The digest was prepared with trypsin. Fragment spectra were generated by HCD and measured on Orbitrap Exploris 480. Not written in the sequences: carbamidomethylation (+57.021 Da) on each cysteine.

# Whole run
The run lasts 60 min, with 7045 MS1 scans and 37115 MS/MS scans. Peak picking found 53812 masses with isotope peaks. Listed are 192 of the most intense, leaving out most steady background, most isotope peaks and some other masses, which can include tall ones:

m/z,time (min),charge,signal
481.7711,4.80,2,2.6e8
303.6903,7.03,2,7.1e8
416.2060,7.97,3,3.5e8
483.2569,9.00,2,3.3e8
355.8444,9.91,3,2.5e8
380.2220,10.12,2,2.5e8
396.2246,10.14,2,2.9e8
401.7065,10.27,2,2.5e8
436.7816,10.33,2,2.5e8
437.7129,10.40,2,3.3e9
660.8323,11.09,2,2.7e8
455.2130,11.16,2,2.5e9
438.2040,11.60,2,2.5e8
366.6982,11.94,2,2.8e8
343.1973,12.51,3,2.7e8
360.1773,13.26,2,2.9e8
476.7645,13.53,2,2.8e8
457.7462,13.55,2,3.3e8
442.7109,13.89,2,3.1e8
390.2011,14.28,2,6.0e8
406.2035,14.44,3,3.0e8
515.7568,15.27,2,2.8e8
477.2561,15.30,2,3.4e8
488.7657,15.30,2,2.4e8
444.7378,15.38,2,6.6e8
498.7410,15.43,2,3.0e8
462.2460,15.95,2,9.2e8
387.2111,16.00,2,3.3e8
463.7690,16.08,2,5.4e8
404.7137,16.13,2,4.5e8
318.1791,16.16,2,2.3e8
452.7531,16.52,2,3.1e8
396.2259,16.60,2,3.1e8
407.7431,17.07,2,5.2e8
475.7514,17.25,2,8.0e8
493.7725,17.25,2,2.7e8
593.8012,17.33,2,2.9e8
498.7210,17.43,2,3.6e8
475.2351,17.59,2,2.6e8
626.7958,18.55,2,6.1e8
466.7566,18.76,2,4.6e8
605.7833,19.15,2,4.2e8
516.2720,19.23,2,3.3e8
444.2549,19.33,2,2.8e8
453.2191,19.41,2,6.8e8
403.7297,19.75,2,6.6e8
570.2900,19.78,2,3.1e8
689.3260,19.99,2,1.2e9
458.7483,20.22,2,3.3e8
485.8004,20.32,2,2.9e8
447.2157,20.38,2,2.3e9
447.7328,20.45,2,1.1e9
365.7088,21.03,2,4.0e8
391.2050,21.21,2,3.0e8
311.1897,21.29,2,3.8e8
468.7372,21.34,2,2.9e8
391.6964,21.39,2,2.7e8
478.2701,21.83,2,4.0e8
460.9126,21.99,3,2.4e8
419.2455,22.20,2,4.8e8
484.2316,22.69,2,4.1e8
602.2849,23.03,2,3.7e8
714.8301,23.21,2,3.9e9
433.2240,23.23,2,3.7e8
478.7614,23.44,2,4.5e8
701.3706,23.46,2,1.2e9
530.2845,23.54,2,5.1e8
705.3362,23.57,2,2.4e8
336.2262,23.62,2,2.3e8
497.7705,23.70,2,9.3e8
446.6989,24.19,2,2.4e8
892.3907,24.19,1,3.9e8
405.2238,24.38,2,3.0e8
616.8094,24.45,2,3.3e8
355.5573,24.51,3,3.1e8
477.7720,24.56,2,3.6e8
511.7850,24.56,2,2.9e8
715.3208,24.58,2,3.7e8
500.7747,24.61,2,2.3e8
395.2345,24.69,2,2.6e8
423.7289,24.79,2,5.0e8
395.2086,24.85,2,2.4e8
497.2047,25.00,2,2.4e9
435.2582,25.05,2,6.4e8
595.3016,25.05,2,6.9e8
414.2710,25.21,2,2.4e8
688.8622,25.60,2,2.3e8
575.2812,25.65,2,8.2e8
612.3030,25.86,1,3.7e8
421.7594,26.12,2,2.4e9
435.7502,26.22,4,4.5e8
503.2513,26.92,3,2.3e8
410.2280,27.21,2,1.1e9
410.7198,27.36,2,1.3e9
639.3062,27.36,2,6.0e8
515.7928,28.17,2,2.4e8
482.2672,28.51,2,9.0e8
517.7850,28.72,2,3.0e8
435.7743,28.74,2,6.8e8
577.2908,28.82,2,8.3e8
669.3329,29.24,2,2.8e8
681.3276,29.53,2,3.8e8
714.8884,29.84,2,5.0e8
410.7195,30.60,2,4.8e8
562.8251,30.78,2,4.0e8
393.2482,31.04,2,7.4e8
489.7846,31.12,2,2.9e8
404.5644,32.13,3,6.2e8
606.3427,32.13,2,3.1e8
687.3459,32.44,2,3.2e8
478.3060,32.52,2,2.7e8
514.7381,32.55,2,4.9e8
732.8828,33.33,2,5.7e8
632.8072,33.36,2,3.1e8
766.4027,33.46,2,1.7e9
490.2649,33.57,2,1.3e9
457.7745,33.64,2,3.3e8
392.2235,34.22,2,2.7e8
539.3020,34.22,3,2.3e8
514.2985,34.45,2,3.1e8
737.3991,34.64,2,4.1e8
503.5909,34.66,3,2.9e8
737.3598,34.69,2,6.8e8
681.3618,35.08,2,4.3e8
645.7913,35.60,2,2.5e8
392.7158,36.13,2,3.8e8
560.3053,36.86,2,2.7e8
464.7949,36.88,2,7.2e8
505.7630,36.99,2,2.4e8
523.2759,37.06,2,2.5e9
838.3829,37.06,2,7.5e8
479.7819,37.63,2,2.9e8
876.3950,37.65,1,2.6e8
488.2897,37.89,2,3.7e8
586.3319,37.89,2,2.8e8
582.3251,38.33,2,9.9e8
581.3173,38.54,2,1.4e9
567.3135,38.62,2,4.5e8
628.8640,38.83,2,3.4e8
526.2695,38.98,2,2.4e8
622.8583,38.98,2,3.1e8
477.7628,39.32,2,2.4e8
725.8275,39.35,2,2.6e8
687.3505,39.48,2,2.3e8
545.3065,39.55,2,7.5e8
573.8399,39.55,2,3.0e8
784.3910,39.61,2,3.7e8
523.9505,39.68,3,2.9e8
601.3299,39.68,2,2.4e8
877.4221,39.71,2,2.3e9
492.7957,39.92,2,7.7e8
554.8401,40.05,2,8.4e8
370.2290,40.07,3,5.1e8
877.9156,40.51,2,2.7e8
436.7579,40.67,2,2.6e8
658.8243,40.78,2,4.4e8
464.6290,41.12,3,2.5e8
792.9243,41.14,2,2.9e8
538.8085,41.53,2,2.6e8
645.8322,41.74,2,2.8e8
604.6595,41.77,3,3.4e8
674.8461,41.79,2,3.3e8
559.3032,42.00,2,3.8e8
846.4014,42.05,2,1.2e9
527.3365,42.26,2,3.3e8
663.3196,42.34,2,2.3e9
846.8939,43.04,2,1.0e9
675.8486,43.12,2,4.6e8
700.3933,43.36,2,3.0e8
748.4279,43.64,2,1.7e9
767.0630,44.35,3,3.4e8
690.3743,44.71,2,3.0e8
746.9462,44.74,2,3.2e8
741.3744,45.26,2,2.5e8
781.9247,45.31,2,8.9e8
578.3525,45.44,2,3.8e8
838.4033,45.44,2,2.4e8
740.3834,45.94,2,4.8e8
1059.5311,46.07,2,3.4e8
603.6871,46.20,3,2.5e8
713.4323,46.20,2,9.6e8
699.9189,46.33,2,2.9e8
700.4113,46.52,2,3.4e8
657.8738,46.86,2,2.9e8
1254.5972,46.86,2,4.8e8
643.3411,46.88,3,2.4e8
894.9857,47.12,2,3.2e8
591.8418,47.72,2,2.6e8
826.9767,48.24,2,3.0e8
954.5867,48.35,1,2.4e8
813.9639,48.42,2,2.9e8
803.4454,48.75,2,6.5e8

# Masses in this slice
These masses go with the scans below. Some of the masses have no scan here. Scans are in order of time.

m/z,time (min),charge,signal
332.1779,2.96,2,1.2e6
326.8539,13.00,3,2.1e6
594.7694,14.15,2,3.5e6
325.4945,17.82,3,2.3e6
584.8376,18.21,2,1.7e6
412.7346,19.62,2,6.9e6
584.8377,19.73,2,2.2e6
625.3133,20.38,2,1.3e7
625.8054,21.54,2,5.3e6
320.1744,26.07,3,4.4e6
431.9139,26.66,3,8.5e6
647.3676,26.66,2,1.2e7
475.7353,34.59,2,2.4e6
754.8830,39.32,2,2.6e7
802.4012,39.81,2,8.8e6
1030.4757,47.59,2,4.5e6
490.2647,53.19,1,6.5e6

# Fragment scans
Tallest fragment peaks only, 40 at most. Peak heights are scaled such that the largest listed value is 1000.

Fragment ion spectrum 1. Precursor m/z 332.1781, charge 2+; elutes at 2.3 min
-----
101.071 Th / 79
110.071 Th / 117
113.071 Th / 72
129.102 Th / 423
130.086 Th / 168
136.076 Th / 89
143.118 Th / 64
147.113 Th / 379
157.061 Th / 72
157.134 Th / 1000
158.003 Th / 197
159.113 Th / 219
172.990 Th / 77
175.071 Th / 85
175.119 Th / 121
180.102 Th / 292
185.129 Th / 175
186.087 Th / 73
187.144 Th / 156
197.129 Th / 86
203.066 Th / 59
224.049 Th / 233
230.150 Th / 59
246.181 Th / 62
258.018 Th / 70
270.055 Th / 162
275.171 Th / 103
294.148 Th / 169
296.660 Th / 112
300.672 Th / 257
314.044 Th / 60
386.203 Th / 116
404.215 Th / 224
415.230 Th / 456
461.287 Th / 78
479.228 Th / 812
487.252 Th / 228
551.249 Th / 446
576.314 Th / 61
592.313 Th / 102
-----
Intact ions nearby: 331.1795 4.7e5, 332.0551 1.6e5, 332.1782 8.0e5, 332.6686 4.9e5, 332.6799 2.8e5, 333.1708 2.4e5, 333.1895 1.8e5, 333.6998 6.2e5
Call: unassigned

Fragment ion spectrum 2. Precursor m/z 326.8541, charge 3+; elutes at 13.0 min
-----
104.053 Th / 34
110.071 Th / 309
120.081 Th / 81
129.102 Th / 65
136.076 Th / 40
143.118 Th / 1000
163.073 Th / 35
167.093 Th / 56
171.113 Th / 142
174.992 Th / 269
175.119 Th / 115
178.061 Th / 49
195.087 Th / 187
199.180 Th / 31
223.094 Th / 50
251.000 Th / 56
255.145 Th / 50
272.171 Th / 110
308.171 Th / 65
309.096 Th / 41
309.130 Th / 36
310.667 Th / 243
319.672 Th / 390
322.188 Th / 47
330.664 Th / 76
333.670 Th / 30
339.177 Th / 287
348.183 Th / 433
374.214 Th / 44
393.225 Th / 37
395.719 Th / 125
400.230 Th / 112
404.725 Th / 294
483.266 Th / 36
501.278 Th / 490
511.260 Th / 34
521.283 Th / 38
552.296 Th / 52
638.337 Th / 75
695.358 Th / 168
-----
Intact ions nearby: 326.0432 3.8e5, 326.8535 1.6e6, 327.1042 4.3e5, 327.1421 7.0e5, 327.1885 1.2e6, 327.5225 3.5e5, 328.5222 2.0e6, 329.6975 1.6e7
Call: GLIGHTQPR (confidence 99%)
Explained peaks:
  143.118 a(2)
  501.278 y(4)
  348.183 y(6)²⁺
  319.672 y(5)²⁺
  110.071 immonium H
  404.725 y(7)²⁺
  339.177 y(6)-H2O²⁺
  310.667 y(5)-H2O²⁺
  195.087 internal GH
  695.358 y(6)
  171.113 b(2)
  395.719 y(7)-H2O²⁺
  175.119 y(1)
  400.230 y(3)
  272.171 y(2)
  638.337 y(5)
  308.171 internal IGH
  167.093 internal GH-CO
  255.145 y(2)-NH3
  483.266 y(4)-H2O

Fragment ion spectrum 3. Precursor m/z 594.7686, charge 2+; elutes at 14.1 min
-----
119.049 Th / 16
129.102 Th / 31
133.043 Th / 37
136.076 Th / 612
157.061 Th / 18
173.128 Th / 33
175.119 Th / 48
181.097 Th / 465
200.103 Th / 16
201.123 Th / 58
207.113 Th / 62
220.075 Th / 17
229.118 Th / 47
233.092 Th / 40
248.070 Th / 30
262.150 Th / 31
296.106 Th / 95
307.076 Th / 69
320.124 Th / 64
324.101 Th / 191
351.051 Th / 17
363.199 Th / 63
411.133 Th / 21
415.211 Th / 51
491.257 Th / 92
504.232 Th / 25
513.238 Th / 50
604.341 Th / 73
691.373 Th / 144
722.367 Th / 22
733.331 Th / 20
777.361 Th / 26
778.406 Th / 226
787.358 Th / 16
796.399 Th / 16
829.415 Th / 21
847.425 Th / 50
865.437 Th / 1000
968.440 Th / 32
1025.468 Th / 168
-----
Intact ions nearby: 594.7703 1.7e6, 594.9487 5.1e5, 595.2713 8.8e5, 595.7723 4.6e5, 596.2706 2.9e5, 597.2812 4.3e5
Call: YCSSSLQTSR (confidence 99%)
Explained peaks:
  865.437 y(8)
  136.076 immonium Y
  778.406 y(7)
  324.101 b(2)
  1025.468 y(9)
  691.373 y(6)
  296.106 a(2)
  491.257 y(4)
  604.341 y(5)
  363.199 y(3)
  201.123 internal SL
  513.238 y(9)²⁺
  847.425 y(8)-H2O
  175.119 y(1)
  133.043 immonium C(cam)
  173.128 internal SL-CO
  262.150 y(2)
  248.070 internal CS
  504.232 y(9)-H2O²⁺
  411.133 b(3)
  220.075 internal CS-CO

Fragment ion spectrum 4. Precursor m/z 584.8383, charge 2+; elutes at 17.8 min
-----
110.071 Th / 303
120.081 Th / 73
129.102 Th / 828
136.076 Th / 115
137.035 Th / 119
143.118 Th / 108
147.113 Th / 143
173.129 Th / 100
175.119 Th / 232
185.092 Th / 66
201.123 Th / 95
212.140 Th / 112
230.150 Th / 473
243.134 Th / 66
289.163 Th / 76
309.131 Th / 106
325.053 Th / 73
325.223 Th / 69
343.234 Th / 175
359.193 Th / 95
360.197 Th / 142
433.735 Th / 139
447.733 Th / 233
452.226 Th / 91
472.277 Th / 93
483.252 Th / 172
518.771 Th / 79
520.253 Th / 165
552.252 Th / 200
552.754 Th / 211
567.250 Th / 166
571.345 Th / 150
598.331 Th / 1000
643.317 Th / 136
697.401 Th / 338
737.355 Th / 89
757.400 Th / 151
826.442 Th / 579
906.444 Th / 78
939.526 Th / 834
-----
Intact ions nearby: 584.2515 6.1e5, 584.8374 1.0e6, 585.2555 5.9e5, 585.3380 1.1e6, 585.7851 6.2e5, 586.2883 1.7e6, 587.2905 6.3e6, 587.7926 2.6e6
Call: TKIEVPPQTR (confidence 99%)
Explained peaks:
  598.331 y(5)
  939.526 y(8)
  826.442 y(7)
  230.150 b(2)
  697.401 y(6)
  175.119 y(1)
  343.234 b(3)
  571.345 b(5)
  212.140 b(2)-H2O
  472.277 b(4)
  325.223 b(3)-H2O
  243.134 internal IE

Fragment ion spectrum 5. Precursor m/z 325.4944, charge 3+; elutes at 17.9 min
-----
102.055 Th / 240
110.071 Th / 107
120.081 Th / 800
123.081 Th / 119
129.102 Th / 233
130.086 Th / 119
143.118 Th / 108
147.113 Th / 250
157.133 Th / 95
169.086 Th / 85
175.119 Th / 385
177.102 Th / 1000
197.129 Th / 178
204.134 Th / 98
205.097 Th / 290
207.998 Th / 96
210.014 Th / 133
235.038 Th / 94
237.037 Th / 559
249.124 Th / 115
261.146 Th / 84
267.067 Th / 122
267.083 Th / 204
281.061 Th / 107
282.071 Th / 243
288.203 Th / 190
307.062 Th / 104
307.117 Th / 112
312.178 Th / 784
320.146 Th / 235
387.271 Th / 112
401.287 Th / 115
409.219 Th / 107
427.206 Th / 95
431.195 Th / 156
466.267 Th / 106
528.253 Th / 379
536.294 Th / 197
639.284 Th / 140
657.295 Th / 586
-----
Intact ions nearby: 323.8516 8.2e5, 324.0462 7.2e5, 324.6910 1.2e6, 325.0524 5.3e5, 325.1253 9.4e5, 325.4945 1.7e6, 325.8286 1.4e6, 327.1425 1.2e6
Call: LGFETDHR (confidence 99%)
Explained peaks:
  177.102 internal GF-CO
  120.081 immonium F
  312.178 y(2)
  657.295 y(5)
  175.119 y(1)
  528.253 y(4)
  205.097 internal GF
  102.055 immonium E
  320.146 y(5)-H2O²⁺
  431.195 y(7)²⁺
  639.284 y(5)-H2O
  143.118 a(2)
  110.071 immonium H
  427.206 y(3)

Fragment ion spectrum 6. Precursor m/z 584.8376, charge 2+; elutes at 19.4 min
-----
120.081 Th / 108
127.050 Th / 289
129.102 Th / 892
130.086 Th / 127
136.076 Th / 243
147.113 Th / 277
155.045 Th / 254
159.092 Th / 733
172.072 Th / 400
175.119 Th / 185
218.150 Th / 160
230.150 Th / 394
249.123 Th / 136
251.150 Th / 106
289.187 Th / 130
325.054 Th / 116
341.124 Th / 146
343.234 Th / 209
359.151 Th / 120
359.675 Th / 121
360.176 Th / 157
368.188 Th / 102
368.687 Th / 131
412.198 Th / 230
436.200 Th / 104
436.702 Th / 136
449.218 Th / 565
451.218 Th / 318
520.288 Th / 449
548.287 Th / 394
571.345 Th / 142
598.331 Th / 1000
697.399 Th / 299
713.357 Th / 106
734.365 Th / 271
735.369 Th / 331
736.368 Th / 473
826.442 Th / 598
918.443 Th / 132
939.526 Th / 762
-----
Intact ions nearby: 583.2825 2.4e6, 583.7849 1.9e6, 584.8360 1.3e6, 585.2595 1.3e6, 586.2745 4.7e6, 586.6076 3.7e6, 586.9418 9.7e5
The same precursor as scan 4, but 2 min later. Recurring here: scan 4's b(2), b(3), b(5), y(1), y(5), y(6), y(7) and y(8).
Call: TKIEVPPQTR (confidence 99%)
Explained peaks:
  598.331 y(5)
  939.526 y(8)
  826.442 y(7)
  230.150 b(2)
  697.399 y(6)
  343.234 b(3)
  175.119 y(1)
  571.345 b(5)

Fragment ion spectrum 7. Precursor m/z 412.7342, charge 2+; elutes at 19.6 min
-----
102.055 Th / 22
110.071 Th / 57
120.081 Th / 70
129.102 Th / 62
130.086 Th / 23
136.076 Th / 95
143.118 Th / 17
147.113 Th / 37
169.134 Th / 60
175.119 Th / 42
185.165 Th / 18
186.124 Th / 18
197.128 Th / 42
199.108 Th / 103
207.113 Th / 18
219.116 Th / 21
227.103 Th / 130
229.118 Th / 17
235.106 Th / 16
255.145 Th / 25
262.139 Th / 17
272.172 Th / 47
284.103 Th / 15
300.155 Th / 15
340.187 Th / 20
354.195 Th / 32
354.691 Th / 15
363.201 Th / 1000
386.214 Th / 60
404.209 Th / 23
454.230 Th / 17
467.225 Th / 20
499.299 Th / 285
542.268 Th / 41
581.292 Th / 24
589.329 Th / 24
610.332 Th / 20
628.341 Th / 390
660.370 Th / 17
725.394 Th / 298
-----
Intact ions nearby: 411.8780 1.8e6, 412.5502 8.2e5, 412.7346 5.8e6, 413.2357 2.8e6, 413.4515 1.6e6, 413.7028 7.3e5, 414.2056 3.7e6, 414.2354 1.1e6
Call: VPELNPR (confidence 98%)
Explained peaks:
  363.201 y(6)²⁺
  628.341 y(5)
  725.394 y(6)
  499.299 y(4)
  227.103 internal PE
  199.108 internal PE-CO
  169.134 a(2)
  386.214 y(3)
  272.172 y(2)
  175.119 y(1)
  197.128 b(2)
  354.195 y(6)-H2O²⁺
  255.145 y(2)-NH3
  102.055 immonium E
  340.187 internal PEL
  610.332 y(5)-H2O
  454.230 internal PELN
  354.691 y(6)-NH3²⁺

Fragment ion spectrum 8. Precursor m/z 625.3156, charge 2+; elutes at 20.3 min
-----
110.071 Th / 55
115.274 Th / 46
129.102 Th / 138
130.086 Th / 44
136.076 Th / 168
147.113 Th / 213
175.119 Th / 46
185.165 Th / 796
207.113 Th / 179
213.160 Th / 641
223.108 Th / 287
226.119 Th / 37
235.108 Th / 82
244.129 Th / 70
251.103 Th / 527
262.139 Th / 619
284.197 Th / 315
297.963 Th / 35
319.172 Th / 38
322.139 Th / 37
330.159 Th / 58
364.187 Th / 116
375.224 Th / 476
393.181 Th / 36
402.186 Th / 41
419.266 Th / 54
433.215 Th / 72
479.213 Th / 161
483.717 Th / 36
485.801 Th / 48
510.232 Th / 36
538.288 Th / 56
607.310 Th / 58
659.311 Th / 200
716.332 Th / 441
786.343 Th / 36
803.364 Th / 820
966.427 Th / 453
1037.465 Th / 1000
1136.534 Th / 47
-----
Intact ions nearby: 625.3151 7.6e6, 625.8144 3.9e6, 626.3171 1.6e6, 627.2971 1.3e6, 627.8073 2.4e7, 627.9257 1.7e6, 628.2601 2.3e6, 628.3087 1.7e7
Call: LVAYSGPENGSR (confidence 90%)
Explained peaks:
  1037.465 y(10)
  803.364 y(8)
  185.165 a(2)
  213.160 b(2)
  251.103 internal YS
  966.427 y(9)
  716.332 y(7)
  284.197 b(3)
  223.108 internal YS-CO
  659.311 y(6)
  207.113 internal AY-CO
  136.076 immonium Y
  235.108 internal AY
  433.215 y(4)
  330.159 y(6)²⁺
  1136.534 y(11)
  175.119 y(1)
  402.186 y(8)²⁺
  319.172 y(3)
  322.139 internal AYS
  483.717 y(9)²⁺
  786.343 y(8)-NH3
  393.181 y(8)-H2O²⁺
  510.232 y(10)-H2O²⁺

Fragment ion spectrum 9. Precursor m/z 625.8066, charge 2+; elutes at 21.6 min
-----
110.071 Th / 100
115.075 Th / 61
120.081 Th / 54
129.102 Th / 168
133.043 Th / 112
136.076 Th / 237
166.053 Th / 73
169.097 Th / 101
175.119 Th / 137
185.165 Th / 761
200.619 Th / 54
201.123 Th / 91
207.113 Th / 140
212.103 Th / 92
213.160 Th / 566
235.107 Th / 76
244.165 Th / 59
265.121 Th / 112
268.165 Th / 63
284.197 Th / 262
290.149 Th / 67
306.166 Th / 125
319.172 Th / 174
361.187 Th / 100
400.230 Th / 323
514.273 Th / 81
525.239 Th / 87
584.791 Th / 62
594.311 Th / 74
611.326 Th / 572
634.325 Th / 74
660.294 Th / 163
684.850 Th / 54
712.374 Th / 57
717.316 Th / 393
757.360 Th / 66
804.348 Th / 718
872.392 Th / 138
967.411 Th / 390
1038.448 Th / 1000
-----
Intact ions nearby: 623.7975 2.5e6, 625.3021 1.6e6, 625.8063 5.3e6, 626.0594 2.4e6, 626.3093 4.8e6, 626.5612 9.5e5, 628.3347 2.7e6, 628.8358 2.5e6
Compared with scan 8, the neutral mass is about 0.98 Da heavier. The peaks in common include that scan's b(2), b(3), y(1) and y(3). Moved by the same mass: that scan's y(6) to 660.294, y(7) to 717.316, y(8) to 804.348, y(9) to 967.411, y(10) to 1038.448.
Call: LVAYSGPEN[Deamidated]GSR (confidence 95%)
Explained peaks:
  1038.448 y(10)
  185.165 a(2)
  804.348 y(8)
  213.160 b(2)
  717.316 y(7)
  967.411 y(9)
  284.197 b(3)
  136.076 immonium Y
  319.172 y(3)
  660.294 y(6)
  207.113 internal AY-CO
  175.119 y(1)
  235.107 internal AY

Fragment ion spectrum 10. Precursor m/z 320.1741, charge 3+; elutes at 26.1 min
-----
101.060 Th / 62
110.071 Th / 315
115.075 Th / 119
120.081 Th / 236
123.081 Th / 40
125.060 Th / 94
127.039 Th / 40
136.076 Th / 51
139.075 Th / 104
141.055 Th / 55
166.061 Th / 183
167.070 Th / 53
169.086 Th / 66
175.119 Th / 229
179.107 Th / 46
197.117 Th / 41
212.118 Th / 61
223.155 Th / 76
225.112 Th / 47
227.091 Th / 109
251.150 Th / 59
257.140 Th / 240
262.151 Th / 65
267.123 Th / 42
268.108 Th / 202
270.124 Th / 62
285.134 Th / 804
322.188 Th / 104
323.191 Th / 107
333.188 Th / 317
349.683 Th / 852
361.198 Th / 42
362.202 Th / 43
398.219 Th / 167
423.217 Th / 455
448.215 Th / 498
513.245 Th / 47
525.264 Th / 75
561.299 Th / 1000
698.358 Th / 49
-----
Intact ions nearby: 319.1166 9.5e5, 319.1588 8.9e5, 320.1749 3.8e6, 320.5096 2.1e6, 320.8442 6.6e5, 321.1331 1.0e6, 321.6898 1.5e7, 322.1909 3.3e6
Call: LFHIDASR (confidence 99%)
Explained peaks:
  561.299 y(5)
  349.683 y(6)²⁺
  285.134 internal FH
  448.215 y(4)
  423.217 y(7)²⁺
  333.188 y(3)
  110.071 immonium H
  257.140 internal FH-CO
  120.081 immonium F
  175.119 y(1)
  398.219 b(3)
  223.155 internal HI-CO
  262.151 y(2)
  251.150 internal HI
  698.358 y(6)
  513.245 internal FHID

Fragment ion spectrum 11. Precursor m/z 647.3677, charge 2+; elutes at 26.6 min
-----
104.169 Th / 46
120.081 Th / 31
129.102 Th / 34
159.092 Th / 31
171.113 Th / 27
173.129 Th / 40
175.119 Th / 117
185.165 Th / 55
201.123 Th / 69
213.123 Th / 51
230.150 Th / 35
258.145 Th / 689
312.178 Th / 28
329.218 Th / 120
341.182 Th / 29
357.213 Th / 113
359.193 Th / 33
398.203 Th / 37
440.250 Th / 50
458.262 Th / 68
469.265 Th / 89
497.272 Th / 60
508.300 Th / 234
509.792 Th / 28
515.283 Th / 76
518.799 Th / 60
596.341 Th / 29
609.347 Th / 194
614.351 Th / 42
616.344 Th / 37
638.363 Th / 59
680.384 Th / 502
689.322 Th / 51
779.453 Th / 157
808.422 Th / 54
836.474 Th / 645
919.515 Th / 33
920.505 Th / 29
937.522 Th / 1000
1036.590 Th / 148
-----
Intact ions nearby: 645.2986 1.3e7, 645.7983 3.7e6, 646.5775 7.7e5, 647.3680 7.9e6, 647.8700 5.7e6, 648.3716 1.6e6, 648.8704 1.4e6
Call: SGLVTGVATPVHR (confidence 99%)
Explained peaks:
  937.522 y(9)
  258.145 b(3)
  836.474 y(8)
  680.384 y(6)
  508.300 y(4)
  609.347 y(5)
  779.453 y(7)
  1036.590 y(10)
  329.218 a(4)
  175.119 y(1)
  357.213 b(4)
  469.265 y(9)²⁺
  515.283 b(6)
  201.123 internal VT
  458.262 b(5)
  518.799 y(10)²⁺
  497.272 b(6)-H2O
  638.363 prec-H2O²⁺
  440.250 b(5)-H2O
  614.351 b(7)
  173.129 internal VT-CO
  230.150 a(3)
  919.515 y(9)-H2O
  596.341 b(7)-H2O
  312.178 y(2)
  509.792 y(10)-H2O²⁺
  171.113 internal GL

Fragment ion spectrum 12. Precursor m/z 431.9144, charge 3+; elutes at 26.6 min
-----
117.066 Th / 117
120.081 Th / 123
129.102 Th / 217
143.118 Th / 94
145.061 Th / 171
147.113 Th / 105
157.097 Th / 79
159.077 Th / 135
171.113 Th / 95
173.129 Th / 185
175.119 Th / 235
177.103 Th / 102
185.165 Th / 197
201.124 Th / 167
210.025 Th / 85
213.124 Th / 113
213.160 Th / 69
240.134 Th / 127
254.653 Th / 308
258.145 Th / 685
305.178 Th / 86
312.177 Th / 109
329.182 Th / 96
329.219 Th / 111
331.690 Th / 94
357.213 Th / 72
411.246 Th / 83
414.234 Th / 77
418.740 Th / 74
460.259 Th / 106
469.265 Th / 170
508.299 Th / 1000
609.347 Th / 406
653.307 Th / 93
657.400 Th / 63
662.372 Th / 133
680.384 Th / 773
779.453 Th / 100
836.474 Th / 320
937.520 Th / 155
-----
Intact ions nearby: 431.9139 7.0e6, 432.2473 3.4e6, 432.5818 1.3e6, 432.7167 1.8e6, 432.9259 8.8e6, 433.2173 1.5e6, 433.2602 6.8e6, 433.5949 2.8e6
Same neutral mass as scan 11, at another charge and at about the same time. Shared peaks include scan 11's y(2), y(4), y(5), y(6), y(7), y(8), y(9) and y(9)²⁺.
Call: SGLVTGVATPVHR (confidence 99%)
Explained peaks:
  508.299 y(4)
  680.384 y(6)
  258.145 b(3)
  609.347 y(5)
  836.474 y(8)
  254.653 y(4)²⁺
  175.119 y(1)
  129.102 internal GV-CO
  185.165 internal LV-CO
  173.129 internal VT-CO
  145.061 b(2)
  469.265 y(9)²⁺
  201.124 internal VT
  937.520 y(9)
  159.077 internal TG
  662.372 y(6)-H2O
  240.134 b(3)-H2O
  117.066 a(2)
  329.219 a(4)
  312.177 y(2)
  460.259 y(9)-H2O²⁺
  779.453 y(7)
  329.182 internal TGVA
  171.113 internal GL
  143.118 internal GL-CO
  331.690 y(6)-H2O²⁺
  305.178 y(5)²⁺
  411.246 y(3)
  157.097 internal GV
  418.740 y(8)²⁺
  357.213 b(4)
  213.160 internal LV

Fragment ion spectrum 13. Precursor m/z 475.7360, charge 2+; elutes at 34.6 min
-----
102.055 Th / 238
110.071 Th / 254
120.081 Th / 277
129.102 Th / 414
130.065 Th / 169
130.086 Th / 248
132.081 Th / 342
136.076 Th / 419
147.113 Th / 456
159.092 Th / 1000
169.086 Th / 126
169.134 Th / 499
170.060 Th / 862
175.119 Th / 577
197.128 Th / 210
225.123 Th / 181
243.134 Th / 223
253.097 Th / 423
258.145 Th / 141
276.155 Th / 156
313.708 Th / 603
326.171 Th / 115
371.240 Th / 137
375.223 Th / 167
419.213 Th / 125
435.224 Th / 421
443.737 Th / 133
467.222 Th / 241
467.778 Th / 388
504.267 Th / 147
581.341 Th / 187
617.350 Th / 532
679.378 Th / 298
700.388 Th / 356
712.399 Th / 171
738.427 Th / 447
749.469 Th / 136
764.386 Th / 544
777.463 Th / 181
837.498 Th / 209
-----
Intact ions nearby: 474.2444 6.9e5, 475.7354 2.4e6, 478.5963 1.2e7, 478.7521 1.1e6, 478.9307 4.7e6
Call: WM[Oxidation]LEVEK (confidence 99%)
Explained peaks:
  159.092 immonium W
  764.386 y(6)
  617.350 y(5)
  147.113 y(1)
  129.102 y(1)-H2O
  700.388 y(6)-CH4SO
  130.086 y(1)-NH3
  467.222 prec-NH3²⁺
  102.055 immonium E
  375.223 y(3)
  276.155 y(2)
  504.267 y(4)
  258.145 y(2)-H2O
  443.737 prec-CH4SO²⁺
  419.213 a(3)

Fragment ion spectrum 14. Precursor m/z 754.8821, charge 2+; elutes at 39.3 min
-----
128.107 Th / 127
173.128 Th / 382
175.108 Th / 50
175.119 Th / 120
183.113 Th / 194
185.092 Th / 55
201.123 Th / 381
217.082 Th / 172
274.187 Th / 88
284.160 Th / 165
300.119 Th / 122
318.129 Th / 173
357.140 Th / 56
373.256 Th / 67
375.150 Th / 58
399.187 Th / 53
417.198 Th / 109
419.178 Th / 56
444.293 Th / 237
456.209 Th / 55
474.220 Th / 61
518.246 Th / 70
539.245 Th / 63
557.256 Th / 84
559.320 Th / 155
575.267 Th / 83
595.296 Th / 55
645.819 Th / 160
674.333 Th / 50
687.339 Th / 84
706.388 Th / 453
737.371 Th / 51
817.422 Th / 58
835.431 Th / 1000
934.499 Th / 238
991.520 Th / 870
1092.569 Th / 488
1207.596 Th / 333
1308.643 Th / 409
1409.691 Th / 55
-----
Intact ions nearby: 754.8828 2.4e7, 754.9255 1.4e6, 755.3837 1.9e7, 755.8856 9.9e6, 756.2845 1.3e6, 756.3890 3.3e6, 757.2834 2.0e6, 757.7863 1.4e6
Call: VTTDTGVEFDAVVR (confidence 99%)
Explained peaks:
  835.431 y(7)
  991.520 y(9)
  1092.569 y(10)
  706.388 y(6)
  1308.643 y(12)
  173.128 a(2)
  201.123 b(2)
  1207.596 y(11)
  934.499 y(8)
  444.293 y(4)
  183.113 b(2)-H2O
  318.129 internal TTD
  217.082 internal TD
  284.160 b(3)-H2O
  645.819 y(12)-H2O²⁺
  559.320 y(5)
  300.119 internal TTD-H2O
  175.119 y(1)
  417.198 b(4)
  274.187 y(2)
  557.256 b(6)-H2O
  575.267 b(6)
  518.246 b(5)
  373.256 y(3)
  817.422 y(7)-H2O
  375.150 internal TDTG
  419.178 internal TTDT
  1409.691 y(13)
  595.296 y(11)-H2O²⁺
  399.187 b(4)-H2O
  674.333 b(7)

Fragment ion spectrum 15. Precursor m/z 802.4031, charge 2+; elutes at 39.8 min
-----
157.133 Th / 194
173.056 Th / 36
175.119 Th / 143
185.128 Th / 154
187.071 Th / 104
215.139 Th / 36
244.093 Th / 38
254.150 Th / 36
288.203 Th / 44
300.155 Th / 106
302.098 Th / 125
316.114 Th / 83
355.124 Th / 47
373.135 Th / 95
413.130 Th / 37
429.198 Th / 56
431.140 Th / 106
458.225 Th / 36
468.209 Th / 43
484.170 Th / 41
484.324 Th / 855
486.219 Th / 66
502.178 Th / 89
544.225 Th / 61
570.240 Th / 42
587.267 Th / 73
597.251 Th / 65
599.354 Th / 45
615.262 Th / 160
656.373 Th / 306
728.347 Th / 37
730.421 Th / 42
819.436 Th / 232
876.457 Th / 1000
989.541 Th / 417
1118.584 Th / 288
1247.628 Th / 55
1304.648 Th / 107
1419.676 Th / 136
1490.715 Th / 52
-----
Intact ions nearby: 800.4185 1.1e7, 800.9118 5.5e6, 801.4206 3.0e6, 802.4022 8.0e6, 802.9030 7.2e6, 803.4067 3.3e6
Call: IADGEELGYGDPVLR (confidence 99%)
Explained peaks:
  876.457 y(8)
  484.324 y(4)
  989.541 y(9)
  656.373 y(6)
  1118.584 y(10)
  819.436 y(7)
  157.133 a(2)
  615.262 b(6)
  185.128 b(2)
  175.119 y(1)
  1419.676 y(13)
  302.098 internal DGE
  1304.648 y(12)
  431.140 internal DGEE
  300.155 b(3)
  187.071 internal AD
  373.135 internal ADGE
  316.114 internal GEE
  587.267 a(6)
  486.219 b(5)
  597.251 b(6)-H2O
  429.198 internal GEEL
  1247.628 y(11)
  1490.715 y(14)
  599.354 y(5)
  288.203 y(2)
  468.209 b(5)-H2O
  244.093 internal ADG
  728.347 b(7)
  173.056 internal DG
  458.225 a(5)

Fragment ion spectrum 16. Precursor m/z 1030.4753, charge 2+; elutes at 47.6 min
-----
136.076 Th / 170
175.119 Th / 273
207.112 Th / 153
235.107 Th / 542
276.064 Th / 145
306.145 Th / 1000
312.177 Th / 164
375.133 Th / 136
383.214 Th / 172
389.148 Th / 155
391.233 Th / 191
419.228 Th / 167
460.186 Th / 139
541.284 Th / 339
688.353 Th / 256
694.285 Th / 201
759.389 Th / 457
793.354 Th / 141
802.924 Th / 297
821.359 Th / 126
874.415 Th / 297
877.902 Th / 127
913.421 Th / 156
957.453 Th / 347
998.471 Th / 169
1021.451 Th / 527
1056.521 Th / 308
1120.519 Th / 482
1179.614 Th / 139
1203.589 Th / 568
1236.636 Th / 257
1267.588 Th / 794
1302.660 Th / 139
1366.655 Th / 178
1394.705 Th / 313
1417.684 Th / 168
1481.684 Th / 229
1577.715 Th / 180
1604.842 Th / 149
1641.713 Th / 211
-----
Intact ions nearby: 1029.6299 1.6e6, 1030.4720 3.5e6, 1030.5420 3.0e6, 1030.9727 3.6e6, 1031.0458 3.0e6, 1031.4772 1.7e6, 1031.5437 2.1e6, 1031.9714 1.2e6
Call: YAALCDVFVM[Oxidation]DAFGTAHR (confidence 99%)
Explained peaks:
  306.145 b(3)
  1267.588 y(11)
  1203.589 y(11)-CH4SO
  235.107 b(2)
  1021.451 y(9)
  1120.519 y(10)
  759.389 y(7)
  957.453 y(9)-CH4SO
  541.284 y(5)
  1056.521 y(10)-CH4SO
  874.415 y(8)
  175.119 y(1)
  688.353 y(6)
  1481.684 y(13)
  1641.713 y(14)
  694.285 b(6)
  391.233 a(4)
  1577.715 y(14)-CH4SO
  1366.655 y(12)
  383.214 y(3)
  136.076 immonium Y
  998.471 prec-CH4SO²⁺
  1417.684 y(13)-CH4SO
  419.228 b(4)
  312.177 y(2)
  913.421 y(16)²⁺
  389.148 internal LCD
  207.112 a(2)
  276.064 internal CD
  793.354 b(7)
  1302.660 y(12)-CH4SO
  460.186 internal ALCD
  375.133 internal CDV
  877.902 y(15)²⁺
  821.359 y(14)²⁺
Probably mixed in: LDLNPIGTGPFQLQQYQK [z=2] - y(9) 1179.614, y(10) 1236.636, y(12) 1394.705, y(14) 1604.842

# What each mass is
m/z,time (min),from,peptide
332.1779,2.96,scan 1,unlabelled
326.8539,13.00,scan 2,GLIGHTQPR
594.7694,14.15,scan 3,YCSSSLQTSR
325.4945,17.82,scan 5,LGFETDHR
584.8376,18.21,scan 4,TKIEVPPQTR
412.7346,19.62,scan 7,VPELNPR
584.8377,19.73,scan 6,TKIEVPPQTR
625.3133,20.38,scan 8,LVAYSGPENGSR
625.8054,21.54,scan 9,LVAYSGPEN[Deamidated]GSR
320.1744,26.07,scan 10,LFHIDASR
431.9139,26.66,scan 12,SGLVTGVATPVHR
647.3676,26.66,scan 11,SGLVTGVATPVHR
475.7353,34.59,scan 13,WM[Oxidation]LEVEK
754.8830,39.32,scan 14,VTTDTGVEFDAVVR
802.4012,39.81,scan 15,IADGEELGYGDPVLR
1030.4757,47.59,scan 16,YAALCDVFVM[Oxidation]DAFGTAHR
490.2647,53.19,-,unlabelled